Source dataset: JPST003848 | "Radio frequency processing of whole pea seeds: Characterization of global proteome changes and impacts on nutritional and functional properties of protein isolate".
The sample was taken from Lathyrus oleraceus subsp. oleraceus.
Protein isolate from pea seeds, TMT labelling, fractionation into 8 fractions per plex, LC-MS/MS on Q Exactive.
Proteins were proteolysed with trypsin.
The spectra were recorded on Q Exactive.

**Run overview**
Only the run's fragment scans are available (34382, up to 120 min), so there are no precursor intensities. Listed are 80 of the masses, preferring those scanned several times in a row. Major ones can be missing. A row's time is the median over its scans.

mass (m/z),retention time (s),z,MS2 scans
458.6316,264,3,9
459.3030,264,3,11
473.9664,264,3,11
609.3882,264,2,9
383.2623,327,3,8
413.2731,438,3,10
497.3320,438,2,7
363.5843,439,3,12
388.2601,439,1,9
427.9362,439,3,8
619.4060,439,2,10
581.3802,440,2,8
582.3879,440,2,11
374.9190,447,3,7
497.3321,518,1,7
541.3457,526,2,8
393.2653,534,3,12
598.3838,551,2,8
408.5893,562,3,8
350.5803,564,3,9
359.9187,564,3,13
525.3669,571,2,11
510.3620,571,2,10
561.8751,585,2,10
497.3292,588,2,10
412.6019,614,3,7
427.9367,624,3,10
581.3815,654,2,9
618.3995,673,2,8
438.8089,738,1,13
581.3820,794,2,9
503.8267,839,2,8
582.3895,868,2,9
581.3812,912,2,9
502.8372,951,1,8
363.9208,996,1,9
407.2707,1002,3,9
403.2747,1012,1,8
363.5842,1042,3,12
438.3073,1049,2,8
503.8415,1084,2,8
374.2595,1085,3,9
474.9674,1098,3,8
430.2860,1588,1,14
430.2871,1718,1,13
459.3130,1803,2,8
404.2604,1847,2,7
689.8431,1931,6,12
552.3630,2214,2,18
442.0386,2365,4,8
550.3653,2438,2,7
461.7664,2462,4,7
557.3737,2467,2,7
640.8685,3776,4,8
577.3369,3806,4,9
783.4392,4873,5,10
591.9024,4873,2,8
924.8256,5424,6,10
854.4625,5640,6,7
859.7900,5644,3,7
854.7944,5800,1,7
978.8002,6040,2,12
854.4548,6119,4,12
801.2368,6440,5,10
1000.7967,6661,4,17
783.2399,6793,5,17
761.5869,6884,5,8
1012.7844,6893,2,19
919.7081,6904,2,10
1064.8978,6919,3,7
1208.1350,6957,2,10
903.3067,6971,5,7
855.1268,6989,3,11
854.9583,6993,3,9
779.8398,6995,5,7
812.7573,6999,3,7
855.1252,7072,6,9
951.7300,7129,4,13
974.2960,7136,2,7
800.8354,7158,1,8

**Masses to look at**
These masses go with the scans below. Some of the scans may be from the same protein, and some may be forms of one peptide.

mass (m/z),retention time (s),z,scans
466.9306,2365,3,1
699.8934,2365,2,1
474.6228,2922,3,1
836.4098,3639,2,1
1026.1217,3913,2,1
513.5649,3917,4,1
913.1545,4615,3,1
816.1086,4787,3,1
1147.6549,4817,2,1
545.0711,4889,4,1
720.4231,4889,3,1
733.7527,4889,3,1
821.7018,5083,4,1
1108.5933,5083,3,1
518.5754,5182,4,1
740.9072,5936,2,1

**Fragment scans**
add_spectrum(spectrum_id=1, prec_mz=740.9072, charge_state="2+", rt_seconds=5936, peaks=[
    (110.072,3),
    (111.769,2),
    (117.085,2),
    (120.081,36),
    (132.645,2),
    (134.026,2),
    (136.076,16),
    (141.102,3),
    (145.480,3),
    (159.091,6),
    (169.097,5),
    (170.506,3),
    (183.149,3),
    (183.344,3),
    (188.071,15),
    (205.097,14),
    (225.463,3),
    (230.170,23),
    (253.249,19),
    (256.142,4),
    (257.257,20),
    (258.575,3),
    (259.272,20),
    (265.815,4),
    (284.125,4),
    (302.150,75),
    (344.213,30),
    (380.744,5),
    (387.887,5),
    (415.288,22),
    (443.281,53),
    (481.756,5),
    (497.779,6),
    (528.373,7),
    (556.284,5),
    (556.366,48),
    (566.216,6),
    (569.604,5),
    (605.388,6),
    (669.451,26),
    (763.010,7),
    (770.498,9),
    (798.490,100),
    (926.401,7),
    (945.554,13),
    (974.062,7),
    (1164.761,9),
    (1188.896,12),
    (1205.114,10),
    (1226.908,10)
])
Labelled peaks: 120.081 -> imm(F); 136.076 -> imm(Y); 141.102 -> internal AP-CO; 159.091 -> imm(W); 169.097 -> internal AP; 205.097 -> y_1; 230.170 -> tag ion; 302.150 -> y_2; 344.213 -> b_1; 415.288 -> a_2; 443.281 -> b_2; 528.373 -> a_3; 556.366 -> b_3; 669.451 -> b_4; 770.498 -> a_5; 798.490 -> b_5; 945.554 -> b_6
Peptide matches: {"[TMT6plex]-NVLLEFYAPW": "high, 99%"}

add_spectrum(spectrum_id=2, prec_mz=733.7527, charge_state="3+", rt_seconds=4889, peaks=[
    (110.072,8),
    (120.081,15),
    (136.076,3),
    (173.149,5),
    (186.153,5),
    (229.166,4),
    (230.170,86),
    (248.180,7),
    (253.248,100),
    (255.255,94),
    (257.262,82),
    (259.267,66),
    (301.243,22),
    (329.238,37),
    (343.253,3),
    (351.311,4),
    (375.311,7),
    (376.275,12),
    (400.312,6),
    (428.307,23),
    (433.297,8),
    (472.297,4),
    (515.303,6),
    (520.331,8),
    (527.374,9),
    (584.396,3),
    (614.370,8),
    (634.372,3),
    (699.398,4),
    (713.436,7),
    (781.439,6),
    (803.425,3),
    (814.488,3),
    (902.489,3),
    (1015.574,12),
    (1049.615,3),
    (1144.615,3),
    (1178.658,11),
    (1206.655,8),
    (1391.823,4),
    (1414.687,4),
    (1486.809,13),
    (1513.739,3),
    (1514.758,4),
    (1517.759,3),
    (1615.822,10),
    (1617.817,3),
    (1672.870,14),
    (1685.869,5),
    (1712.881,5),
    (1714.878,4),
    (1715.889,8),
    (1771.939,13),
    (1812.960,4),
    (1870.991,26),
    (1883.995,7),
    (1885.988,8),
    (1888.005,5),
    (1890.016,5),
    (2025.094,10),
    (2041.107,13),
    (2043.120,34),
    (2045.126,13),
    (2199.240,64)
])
Labelled peaks: 120.081 -> imm(F); 230.170 -> tag ion; 301.243 -> a_1; 329.238 -> b_1; 376.275 -> y_1; 400.312 -> a_2; 428.307 -> b_2; 433.297 -> y_2; 520.331 -> y_3; 527.374 -> b_3; 584.396 -> b_4; 634.372 -> y_4; 713.436 -> b_5; 781.439 -> y_5; 814.488 -> b_6; 1144.615 -> y_8; 1178.658 -> a_9; 1206.655 -> b_9; 1486.809 -> y_11; 1672.870 -> y_13; 1771.939 -> y_14; 1870.991 -> y_15; 2199.240 -> p
Peptide matches: {"[TMT6plex]-VVVGETLQEIVFNSGK[TMT6plex], carrying a sodium ion in place of a proton (+21.982 Da) at an undetermined site": "fairly high, 90%"}

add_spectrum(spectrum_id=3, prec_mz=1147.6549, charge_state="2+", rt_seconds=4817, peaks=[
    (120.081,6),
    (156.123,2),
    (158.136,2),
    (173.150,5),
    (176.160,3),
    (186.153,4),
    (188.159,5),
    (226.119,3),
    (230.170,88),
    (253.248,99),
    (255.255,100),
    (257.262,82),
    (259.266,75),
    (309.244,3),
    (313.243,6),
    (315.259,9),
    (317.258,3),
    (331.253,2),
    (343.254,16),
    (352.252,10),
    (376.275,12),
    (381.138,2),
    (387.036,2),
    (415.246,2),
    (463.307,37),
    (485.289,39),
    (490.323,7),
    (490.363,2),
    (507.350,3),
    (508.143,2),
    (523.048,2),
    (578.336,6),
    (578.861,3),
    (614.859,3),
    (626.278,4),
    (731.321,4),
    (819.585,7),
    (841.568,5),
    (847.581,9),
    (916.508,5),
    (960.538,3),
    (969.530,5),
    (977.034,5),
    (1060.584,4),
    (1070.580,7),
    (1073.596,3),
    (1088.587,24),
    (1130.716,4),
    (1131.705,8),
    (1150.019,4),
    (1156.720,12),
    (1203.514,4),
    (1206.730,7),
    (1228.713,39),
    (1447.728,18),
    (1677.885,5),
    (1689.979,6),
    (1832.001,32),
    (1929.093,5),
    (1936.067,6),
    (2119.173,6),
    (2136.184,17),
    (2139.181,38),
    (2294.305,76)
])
Labelled peaks: 120.081 -> imm(F); 230.170 -> tag ion; 315.259 -> a_1; 343.254 -> b_1; 376.275 -> y_1; 463.307 -> y_2; 490.323 -> b_2; 578.336 -> y_3; 819.585 -> a_3; 847.581 -> b_3; 916.508 -> b_11 2+; 1088.587 -> y_7; 1206.730 -> b_6; 1447.728 -> y_10; 1832.001 -> b_11; 2294.305 -> p
Peptide matches: {"[TMT6plex]-LFK[TMT6plex]PFDELFVDSK[TMT6plex] with a sodium ion in place of a proton (+21.982 Da) (unlocalised)": "fairly high, 90%"}

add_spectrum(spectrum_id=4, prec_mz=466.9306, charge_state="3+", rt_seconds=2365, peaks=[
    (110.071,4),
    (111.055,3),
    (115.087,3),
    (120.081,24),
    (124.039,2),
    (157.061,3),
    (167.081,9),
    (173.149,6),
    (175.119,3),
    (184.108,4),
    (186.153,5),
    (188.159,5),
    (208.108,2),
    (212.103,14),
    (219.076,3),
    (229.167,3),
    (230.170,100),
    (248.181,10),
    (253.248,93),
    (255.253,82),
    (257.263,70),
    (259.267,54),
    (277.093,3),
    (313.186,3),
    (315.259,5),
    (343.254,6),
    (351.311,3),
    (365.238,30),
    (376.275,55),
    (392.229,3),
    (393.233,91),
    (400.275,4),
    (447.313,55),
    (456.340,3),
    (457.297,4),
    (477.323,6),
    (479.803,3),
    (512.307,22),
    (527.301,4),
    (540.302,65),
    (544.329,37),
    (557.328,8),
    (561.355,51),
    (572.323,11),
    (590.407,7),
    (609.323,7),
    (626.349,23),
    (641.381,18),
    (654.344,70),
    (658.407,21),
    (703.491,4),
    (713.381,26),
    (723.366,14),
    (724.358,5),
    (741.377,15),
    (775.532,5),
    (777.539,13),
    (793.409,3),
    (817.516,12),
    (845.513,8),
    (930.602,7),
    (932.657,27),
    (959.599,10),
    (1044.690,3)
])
Labelled peaks: 120.081 -> imm(F); 184.108 -> internal PN-CO; 212.103 -> internal PN; 230.170 -> tag ion; 365.238 -> a_1; 376.275 -> y_1; 393.233 -> b_1; 447.313 -> y_2; 512.307 -> a_2; 540.302 -> b_2; 544.329 -> y_3-NH3; 561.355 -> y_3; 626.349 -> a_3; 641.381 -> y_4-NH3; 654.344 -> b_3; 658.407 -> y_4; 713.381 -> a_4; 723.366 -> b_4-H2O; 741.377 -> b_4
Peptide matches: {"[TMT6plex]-YFNSPNAK[TMT6plex]": "high, 99%"}

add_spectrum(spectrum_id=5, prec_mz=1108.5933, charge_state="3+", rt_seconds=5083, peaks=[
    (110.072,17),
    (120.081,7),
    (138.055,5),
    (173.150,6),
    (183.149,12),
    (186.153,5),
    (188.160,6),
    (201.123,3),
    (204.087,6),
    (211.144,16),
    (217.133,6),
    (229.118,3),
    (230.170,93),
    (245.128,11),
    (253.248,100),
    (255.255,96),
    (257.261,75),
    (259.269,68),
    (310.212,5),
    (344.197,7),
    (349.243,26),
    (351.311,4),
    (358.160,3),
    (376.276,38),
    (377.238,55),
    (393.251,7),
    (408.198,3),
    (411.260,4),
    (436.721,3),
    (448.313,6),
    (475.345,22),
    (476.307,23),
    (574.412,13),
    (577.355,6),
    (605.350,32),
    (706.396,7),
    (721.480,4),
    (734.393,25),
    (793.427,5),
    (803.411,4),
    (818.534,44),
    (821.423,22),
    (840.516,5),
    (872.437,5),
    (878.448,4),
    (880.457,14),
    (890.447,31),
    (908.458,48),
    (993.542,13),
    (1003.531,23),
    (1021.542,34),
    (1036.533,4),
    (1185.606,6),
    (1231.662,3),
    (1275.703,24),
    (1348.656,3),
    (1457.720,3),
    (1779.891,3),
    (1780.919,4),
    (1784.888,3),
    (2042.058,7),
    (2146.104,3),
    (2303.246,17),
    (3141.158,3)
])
Labelled peaks: none
Peptide matches: unidentified

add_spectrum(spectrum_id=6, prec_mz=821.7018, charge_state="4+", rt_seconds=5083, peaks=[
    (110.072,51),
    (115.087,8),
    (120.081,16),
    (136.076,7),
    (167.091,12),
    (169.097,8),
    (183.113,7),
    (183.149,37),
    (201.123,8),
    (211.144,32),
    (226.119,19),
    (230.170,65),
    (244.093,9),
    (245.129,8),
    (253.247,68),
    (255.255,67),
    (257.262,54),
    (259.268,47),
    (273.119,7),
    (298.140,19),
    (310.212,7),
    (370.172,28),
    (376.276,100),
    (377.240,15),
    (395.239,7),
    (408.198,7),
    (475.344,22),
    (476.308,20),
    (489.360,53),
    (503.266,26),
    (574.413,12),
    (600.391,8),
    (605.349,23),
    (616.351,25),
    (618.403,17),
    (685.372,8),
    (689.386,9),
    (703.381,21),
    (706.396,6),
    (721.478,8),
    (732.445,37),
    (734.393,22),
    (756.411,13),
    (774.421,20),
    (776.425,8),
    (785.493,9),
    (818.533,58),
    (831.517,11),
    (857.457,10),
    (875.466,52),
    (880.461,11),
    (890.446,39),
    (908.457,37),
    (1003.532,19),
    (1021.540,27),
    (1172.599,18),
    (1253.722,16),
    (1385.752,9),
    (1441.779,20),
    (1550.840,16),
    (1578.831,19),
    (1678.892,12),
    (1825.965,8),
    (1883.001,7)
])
Labelled peaks: none
Peptide matches: no confident match

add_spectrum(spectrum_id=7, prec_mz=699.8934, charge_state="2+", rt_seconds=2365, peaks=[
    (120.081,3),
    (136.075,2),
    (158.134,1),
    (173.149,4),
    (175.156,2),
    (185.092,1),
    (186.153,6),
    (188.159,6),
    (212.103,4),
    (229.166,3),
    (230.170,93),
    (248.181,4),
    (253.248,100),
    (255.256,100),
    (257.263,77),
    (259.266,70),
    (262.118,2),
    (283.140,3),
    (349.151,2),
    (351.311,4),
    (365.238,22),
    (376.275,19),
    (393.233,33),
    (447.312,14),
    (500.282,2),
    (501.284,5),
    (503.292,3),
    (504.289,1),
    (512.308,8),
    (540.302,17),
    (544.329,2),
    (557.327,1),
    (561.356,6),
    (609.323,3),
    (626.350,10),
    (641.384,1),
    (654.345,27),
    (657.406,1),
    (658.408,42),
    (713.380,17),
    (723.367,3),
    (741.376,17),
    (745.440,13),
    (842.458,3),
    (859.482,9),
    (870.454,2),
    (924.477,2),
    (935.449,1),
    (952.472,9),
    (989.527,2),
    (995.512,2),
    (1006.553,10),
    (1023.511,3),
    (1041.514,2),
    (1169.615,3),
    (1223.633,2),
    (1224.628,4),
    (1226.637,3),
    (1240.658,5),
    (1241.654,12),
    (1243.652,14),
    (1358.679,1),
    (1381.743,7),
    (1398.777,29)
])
Same neutral mass as scan 4, in a different charge state and at about the same time. Recurring here: scan 4's b_1, b_2, b_3, b_4, y_1, y_2, y_3 and y_4.
Labelled peaks: 120.081 -> imm(F); 136.075 -> imm(Y); 230.170 -> tag ion; 283.140 -> internal PNA; 349.151 -> internal FNS; 365.238 -> a_1; 376.275 -> y_1; 393.233 -> b_1; 447.312 -> y_2; 512.308 -> a_2; 540.302 -> b_2; 544.329 -> y_3-NH3; 561.356 -> y_3; 626.350 -> a_3; 641.384 -> y_4-NH3; 654.345 -> b_3; 658.408 -> y_4; 713.380 -> a_4; 723.367 -> b_4-H2O; 741.376 -> b_4; 745.440 -> y_5; 842.458 -> y_6-NH3; 859.482 -> y_6; 924.477 -> a_6; 935.449 -> b_6-NH3; 952.472 -> b_6; 989.527 -> y_7-NH3; 995.512 -> a_7; 1006.553 -> y_7; 1023.511 -> b_7; 1398.777 -> p
Peptide matches: {"[TMT6plex]-YFNSPNAK[TMT6plex]": "high, 99%"}

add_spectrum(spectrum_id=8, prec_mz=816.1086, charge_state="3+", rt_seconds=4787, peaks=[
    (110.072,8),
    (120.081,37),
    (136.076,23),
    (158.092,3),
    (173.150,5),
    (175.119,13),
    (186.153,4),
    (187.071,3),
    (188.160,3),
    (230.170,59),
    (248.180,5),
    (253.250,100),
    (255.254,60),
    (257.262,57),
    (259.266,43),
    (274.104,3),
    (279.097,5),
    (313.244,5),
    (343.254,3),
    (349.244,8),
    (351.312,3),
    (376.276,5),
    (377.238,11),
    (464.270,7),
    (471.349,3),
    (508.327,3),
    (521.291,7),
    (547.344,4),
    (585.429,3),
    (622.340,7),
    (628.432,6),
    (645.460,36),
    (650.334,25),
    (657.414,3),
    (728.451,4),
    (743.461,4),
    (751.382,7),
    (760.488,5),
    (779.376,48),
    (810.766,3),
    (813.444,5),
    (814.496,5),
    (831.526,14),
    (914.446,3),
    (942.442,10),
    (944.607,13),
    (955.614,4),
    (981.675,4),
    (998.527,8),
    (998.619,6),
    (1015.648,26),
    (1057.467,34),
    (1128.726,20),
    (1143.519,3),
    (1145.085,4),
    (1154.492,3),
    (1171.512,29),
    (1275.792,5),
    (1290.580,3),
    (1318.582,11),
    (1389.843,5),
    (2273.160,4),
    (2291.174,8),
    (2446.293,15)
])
Labelled peaks: 120.081 -> imm(F); 136.076 -> imm(Y); 158.092 -> y_1-NH3; 175.119 -> y_1; 187.071 -> internal GE; 230.170 -> tag ion; 274.104 -> internal SGE; 279.097 -> internal YD; 349.244 -> a_1; 377.238 -> b_1; 464.270 -> b_2; 471.349 -> internal K[TMT6plex]L; 508.327 -> y_7 2+; 521.291 -> b_3; 622.340 -> a_4; 628.432 -> y_3-NH3; 645.460 -> y_3; 650.334 -> b_4; 657.414 -> internal LADK[TMT6plex]; 743.461 -> y_4-NH3; 751.382 -> a_5; 760.488 -> y_4; 779.376 -> b_5; 814.496 -> y_5-NH3; 831.526 -> y_5; 914.446 -> a_6; 942.442 -> b_6; 944.607 -> y_6; 998.619 -> y_7-NH3; 1015.648 -> y_7; 1057.467 -> b_7; 1128.726 -> y_8; 1143.519 -> a_8; 1154.492 -> b_8-NH3; 1171.512 -> b_8; 1275.792 -> y_9; 1290.580 -> a_9; 1318.582 -> b_9; 1389.843 -> y_10; 2446.293 -> p
Peptide matches: {"[TMT6plex]-FSGEEYDNFLALADK[TMT6plex]LR": "high, 99%"}

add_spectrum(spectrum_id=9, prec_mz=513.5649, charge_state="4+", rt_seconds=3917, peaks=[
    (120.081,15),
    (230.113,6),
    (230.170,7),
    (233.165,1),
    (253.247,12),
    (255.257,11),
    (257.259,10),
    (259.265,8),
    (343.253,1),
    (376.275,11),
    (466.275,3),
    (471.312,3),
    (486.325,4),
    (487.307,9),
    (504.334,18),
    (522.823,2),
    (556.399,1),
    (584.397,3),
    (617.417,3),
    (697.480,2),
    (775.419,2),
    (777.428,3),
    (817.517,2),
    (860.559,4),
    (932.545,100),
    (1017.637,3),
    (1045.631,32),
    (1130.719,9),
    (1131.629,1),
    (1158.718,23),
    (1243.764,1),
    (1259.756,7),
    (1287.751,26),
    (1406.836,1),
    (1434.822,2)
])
Labelled peaks: 120.081 -> imm(F); 230.170 -> tag ion; 376.275 -> y_1; 486.325 -> y_2-H2O; 487.307 -> y_2-NH3; 504.334 -> y_2; 617.417 -> y_3; 817.517 -> b_3; 932.545 -> b_4; 1017.637 -> a_5; 1045.631 -> b_5; 1130.719 -> a_6; 1158.718 -> b_6; 1259.756 -> a_7; 1287.751 -> b_7; 1406.836 -> a_8; 1434.822 -> b_8
Peptide matches: {"[TMT6plex]-TK[TMT6plex]EDIIEFIQK[TMT6plex]": "high, 99%"}

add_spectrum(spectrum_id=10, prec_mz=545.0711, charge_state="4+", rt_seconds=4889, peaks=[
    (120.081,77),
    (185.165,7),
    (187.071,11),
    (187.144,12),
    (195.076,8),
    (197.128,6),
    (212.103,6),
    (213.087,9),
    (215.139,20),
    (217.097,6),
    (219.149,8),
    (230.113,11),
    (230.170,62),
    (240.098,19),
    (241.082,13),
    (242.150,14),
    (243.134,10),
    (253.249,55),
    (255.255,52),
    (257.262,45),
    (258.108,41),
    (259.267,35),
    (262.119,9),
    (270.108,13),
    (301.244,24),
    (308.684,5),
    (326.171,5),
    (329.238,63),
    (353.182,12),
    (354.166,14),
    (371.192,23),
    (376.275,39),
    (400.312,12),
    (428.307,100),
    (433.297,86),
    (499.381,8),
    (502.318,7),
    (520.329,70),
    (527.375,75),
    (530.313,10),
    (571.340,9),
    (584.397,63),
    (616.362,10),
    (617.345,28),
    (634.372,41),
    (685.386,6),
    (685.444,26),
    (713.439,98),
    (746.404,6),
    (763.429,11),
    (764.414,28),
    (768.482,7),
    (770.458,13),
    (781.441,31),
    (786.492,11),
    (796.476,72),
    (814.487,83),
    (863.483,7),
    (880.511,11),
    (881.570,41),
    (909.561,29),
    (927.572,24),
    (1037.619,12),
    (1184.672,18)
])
Relative to scan 2, this peptide measures about 21.98 Da lighter. Recurring here: that scan's b_4, b_5, b_6, y_1, y_2, y_3, y_4 and y_5. Moved by the same mass: scan 2's b_9 to 1184.672.
Labelled peaks: 120.081 -> imm(F); 187.071 -> internal GE; 187.144 -> internal TL-CO; 197.128 -> internal TL-H2O; 215.139 -> internal TL; 230.113 -> internal QE-CO; 230.170 -> tag ion; 240.098 -> internal QE-H2O; 242.150 -> internal LQ; 243.134 -> internal EI; 258.108 -> internal QE; 262.119 -> internal FN; 301.244 -> a_1; 308.684 -> y_4-H2O 2+; 329.238 -> b_1; 353.182 -> internal LQE-H2O; 371.192 -> internal LQE; 376.275 -> y_1; 400.312 -> a_2; 428.307 -> b_2; 433.297 -> y_2; 499.381 -> a_3; 502.318 -> y_3-H2O; 520.329 -> y_3; 527.375 -> b_3; 584.397 -> b_4; 616.362 -> y_4-H2O; 617.345 -> y_4-NH3; 634.372 -> y_4; 685.444 -> a_5; 713.439 -> b_5; 763.429 -> y_5-H2O; 764.414 -> y_5-NH3; 781.441 -> y_5; 786.492 -> a_6; 796.476 -> b_6-H2O; 814.487 -> b_6; 863.483 -> y_6-NH3; 880.511 -> y_6; 909.561 -> b_7-H2O; 927.572 -> b_7; 1037.619 -> b_8-H2O; 1184.672 -> b_9
Peptide matches: {"[TMT6plex]-VVVGETLQEIVFNSGK[TMT6plex]": "high, 99%"}

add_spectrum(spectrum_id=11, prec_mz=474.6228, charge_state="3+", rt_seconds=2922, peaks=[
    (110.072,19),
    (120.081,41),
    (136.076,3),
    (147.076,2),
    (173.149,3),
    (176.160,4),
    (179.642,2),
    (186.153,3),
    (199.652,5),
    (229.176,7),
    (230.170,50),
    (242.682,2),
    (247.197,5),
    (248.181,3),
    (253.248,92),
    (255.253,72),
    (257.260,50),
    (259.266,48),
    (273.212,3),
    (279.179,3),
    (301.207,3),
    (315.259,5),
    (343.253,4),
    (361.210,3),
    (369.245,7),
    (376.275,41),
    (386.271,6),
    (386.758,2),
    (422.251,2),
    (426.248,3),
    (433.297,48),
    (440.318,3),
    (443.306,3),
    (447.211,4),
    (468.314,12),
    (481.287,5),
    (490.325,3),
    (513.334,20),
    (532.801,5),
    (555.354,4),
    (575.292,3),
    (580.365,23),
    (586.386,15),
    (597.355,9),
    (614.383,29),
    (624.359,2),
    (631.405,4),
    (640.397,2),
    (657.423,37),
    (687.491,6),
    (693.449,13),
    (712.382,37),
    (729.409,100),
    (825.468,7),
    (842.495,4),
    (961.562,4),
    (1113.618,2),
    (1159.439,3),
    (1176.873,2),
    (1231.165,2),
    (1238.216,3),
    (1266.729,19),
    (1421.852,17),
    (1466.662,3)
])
Labelled peaks: 120.081 -> imm(F); 230.170 -> tag ion; 376.275 -> y_1; 386.271 -> b_1; 433.297 -> y_2; 468.314 -> b_2-NH3; 580.365 -> y_3; 586.386 -> a_3; 597.355 -> b_3-NH3; 614.383 -> b_3; 693.449 -> y_4; 712.382 -> b_4-NH3; 729.409 -> b_4; 825.468 -> b_5-NH3; 842.495 -> b_5; 1421.852 -> p
Peptide matches: {"[TMT6plex]-RVEDLFGK[TMT6plex]": "high, 99%"}

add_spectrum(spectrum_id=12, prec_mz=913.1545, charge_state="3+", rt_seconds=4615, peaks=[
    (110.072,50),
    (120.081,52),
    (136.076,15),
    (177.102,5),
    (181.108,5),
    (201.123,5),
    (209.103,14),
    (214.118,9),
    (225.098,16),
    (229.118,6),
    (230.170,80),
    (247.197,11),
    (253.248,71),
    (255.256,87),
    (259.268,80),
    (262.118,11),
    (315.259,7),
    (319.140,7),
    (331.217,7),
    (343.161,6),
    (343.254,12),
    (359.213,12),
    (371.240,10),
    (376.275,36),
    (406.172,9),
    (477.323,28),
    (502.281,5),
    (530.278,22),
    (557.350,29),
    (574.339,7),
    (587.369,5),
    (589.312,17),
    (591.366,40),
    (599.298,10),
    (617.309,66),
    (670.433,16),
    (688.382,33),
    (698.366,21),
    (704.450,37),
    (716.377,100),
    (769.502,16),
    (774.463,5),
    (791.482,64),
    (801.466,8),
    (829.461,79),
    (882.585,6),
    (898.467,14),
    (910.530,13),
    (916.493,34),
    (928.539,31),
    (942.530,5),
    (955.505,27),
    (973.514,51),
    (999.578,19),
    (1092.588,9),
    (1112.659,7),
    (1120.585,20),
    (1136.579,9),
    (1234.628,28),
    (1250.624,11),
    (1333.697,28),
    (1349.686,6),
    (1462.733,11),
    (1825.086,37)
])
Labelled peaks: none
Peptide matches: not identified

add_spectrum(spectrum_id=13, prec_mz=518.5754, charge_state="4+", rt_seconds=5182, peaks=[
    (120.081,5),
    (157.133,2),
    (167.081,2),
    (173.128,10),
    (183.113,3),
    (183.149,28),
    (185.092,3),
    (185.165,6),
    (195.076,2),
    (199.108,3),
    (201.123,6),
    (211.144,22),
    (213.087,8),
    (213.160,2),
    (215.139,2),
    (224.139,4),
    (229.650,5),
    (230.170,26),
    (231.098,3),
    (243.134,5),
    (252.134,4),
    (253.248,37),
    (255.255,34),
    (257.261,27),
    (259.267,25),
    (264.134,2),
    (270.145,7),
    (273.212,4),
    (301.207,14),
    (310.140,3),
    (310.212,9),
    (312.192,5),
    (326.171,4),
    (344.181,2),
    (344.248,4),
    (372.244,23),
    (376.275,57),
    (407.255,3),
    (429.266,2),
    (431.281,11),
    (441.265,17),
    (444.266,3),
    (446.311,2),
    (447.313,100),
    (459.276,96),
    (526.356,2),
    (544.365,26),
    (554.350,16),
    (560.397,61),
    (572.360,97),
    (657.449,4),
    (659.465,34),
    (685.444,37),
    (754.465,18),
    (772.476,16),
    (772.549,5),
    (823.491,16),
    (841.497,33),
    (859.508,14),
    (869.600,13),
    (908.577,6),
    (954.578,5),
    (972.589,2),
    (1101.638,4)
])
Labelled peaks: 173.128 -> internal SI-CO; 183.113 -> internal SI-H2O; 183.149 -> internal PI-CO; 185.165 -> internal IV-CO; 199.108 -> internal TP; 201.123 -> internal SI; 211.144 -> internal PI; 213.087 -> internal ET-H2O; 213.160 -> internal IV; 215.139 -> internal LE-CO; 230.170 -> tag ion; 231.098 -> internal ET; 243.134 -> internal LE; 273.212 -> a_1; 301.207 -> b_1; 310.212 -> internal PIV; 312.192 -> internal TPI; 326.171 -> internal LET-H2O; 344.181 -> internal LET; 344.248 -> a_2; 372.244 -> b_2; 376.275 -> y_1; 431.281 -> a_3; 441.265 -> b_3-H2O; 447.313 -> y_2; 459.276 -> b_3; 544.365 -> a_4; 554.350 -> b_4-H2O; 560.397 -> y_3; 572.360 -> b_4; 657.449 -> a_5; 659.465 -> y_4; 685.444 -> b_5; 754.465 -> b_6-H2O; 772.476 -> b_6; 772.549 -> y_5; 841.497 -> b_7-H2O; 859.508 -> b_7; 869.600 -> y_6; 954.578 -> b_8-H2O; 972.589 -> b_8; 1101.638 -> b_9
Peptide matches: {"[TMT6plex]-AASILSSLETPIVLAK[TMT6plex]": "high, 99%"}

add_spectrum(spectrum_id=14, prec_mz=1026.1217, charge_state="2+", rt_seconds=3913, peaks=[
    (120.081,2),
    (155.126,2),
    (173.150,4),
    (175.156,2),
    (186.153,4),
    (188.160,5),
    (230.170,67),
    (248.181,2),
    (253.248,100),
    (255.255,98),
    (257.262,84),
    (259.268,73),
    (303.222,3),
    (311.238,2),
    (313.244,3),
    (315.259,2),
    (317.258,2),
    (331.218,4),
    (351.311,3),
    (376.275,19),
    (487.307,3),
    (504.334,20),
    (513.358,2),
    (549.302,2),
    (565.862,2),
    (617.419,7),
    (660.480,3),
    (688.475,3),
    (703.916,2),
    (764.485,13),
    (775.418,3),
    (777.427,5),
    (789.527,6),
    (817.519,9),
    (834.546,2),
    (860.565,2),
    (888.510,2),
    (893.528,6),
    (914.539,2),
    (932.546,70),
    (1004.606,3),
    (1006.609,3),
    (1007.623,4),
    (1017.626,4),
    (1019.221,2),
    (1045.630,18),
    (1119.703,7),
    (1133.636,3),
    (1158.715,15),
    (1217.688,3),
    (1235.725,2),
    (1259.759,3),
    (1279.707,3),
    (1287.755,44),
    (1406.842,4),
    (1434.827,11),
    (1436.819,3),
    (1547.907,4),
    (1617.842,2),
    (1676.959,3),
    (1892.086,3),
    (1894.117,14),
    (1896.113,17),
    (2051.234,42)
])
The same neutral mass as scan 9, in a different charge state and at about the same time. Recurring here: that scan's b_4, b_5, b_6, b_7, b_8, y_1, y_2 and y_3.
Labelled peaks: 120.081 -> imm(F); 230.170 -> tag ion; 303.222 -> a_1; 331.218 -> b_1; 376.275 -> y_1; 487.307 -> y_2-NH3; 504.334 -> y_2; 617.419 -> y_3; 660.480 -> a_2; 688.475 -> b_2; 764.485 -> y_4; 789.527 -> a_3; 817.519 -> b_3; 893.528 -> y_5; 914.539 -> b_4-H2O; 932.546 -> b_4; 1006.609 -> y_6; 1045.630 -> b_5; 1119.703 -> y_7; 1158.715 -> b_6; 1217.688 -> y_8-NH3; 1259.759 -> a_7; 1287.755 -> b_7; 1434.827 -> b_8; 1547.907 -> b_9; 2051.234 -> p
Peptide matches: {"[TMT6plex]-TK[TMT6plex]EDIIEFIQK[TMT6plex]": "high, 99%"}

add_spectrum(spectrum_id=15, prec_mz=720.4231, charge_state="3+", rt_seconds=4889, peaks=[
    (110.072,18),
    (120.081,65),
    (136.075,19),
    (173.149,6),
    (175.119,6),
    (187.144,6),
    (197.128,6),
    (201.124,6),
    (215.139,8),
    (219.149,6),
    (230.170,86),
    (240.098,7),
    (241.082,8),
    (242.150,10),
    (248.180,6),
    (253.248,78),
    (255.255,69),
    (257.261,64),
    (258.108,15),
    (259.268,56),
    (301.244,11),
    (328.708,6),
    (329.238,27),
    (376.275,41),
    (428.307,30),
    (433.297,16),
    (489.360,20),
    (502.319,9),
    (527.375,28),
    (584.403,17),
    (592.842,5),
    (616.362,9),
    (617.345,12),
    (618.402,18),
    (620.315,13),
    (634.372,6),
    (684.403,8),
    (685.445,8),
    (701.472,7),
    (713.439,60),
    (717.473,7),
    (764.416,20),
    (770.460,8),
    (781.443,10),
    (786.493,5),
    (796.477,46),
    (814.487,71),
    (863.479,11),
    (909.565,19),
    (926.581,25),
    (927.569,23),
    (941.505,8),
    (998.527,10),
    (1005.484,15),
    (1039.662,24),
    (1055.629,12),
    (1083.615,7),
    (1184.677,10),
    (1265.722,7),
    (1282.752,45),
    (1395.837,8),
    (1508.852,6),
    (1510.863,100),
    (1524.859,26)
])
Labelled peaks: none
Peptide matches: not identified

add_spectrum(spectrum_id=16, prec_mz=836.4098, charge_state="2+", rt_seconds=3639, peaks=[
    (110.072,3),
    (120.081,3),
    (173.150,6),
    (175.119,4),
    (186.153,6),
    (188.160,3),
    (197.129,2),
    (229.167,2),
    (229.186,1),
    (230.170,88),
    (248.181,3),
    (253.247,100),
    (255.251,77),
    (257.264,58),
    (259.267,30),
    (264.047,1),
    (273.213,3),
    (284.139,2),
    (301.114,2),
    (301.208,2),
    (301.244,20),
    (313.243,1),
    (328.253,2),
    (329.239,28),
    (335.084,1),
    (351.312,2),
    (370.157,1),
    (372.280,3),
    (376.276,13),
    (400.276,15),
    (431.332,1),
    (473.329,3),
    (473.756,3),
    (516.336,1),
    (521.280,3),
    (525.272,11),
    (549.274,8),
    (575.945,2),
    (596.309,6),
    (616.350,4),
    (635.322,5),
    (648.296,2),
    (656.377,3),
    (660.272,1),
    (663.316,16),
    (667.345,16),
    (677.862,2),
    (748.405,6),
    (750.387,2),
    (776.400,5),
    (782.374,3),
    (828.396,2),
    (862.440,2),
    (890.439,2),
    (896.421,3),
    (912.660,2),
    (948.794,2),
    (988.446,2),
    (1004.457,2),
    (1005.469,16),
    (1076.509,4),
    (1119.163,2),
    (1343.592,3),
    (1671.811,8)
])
Labelled peaks: 230.170 -> tag ion; 301.114 -> internal NDA; 301.244 -> a_1; 329.239 -> b_1; 335.084 -> internal AC[+45.9877]N; 372.280 -> a_2; 376.276 -> y_1; 400.276 -> b_2; 521.280 -> a_3; 525.272 -> y_2; 549.274 -> b_3; 596.309 -> y_3; 635.322 -> a_4; 663.316 -> b_4; 667.345 -> y_4; 748.405 -> a_5; 776.400 -> b_5; 782.374 -> y_5; 890.439 -> b_6; 896.421 -> y_6; 988.446 -> b_7-NH3; 1005.469 -> b_7; 1076.509 -> b_8; 1671.811 -> p
Peptide matches: {"[+229.1629]-VAC[+45.9877]NLNDAAC[+45.9877]K[+229.1629]": "fairly high, 90%"}

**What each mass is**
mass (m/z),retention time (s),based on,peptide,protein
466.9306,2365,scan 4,[TMT6plex]-YFNSPNAK[TMT6plex],Protein disulfide-isomerase (A0A9D4WP68)
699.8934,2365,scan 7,[TMT6plex]-YFNSPNAK[TMT6plex],Protein disulfide-isomerase (A0A9D4WP68)
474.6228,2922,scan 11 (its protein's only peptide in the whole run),[TMT6plex]-RVEDLFGK[TMT6plex],transaldolase (A0A9D5AMD5) (rests on one peptide)
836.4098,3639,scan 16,[+229.1629]-VAC[+45.9877]NLNDAAC[+45.9877]K[+229.1629],peptidylprolyl isomerase (A0A9D4XQM5)
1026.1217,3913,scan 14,[TMT6plex]-TK[TMT6plex]EDIIEFIQK[TMT6plex],Protein disulfide-isomerase (A0A9D4WP68)
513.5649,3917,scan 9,[TMT6plex]-TK[TMT6plex]EDIIEFIQK[TMT6plex],Protein disulfide-isomerase (A0A9D4WP68)
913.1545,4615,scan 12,no label,-
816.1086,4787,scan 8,[TMT6plex]-FSGEEYDNFLALADK[TMT6plex]LR,Protein disulfide-isomerase (A0A9D4WP68)
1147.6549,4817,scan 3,"[TMT6plex]-LFK[TMT6plex]PFDELFVDSK[TMT6plex], carrying a sodium ion in place of a proton (+21.982 Da) at an undetermined site",Protein disulfide-isomerase (A0A9D4WP68)
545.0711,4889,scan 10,[TMT6plex]-VVVGETLQEIVFNSGK[TMT6plex],Protein disulfide-isomerase (A0A9D4WP68)
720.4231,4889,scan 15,no label,-
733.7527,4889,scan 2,"[TMT6plex]-VVVGETLQEIVFNSGK[TMT6plex] and a sodium ion in place of a proton (+21.982 Da), position not fixed by the fragments",Protein disulfide-isomerase (A0A9D4WP68)
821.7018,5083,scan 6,no label,-
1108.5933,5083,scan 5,no label,-
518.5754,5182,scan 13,[TMT6plex]-AASILSSLETPIVLAK[TMT6plex],Protein disulfide-isomerase (A0A9D4WP68)
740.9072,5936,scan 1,[TMT6plex]-NVLLEFYAPW,Protein disulfide-isomerase (A0A9D4WP68)

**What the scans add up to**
- Scans 1, 2, 3, 4, 7, 8, 9, 10, 13 and 14: 7 peptides of Protein disulfide-isomerase (KIW84_052612, A0A9D4WP68). These scans cover residues 73-88, 172-188, 216-228, 263-270, 379-404 and 470-480 of its 510 residues.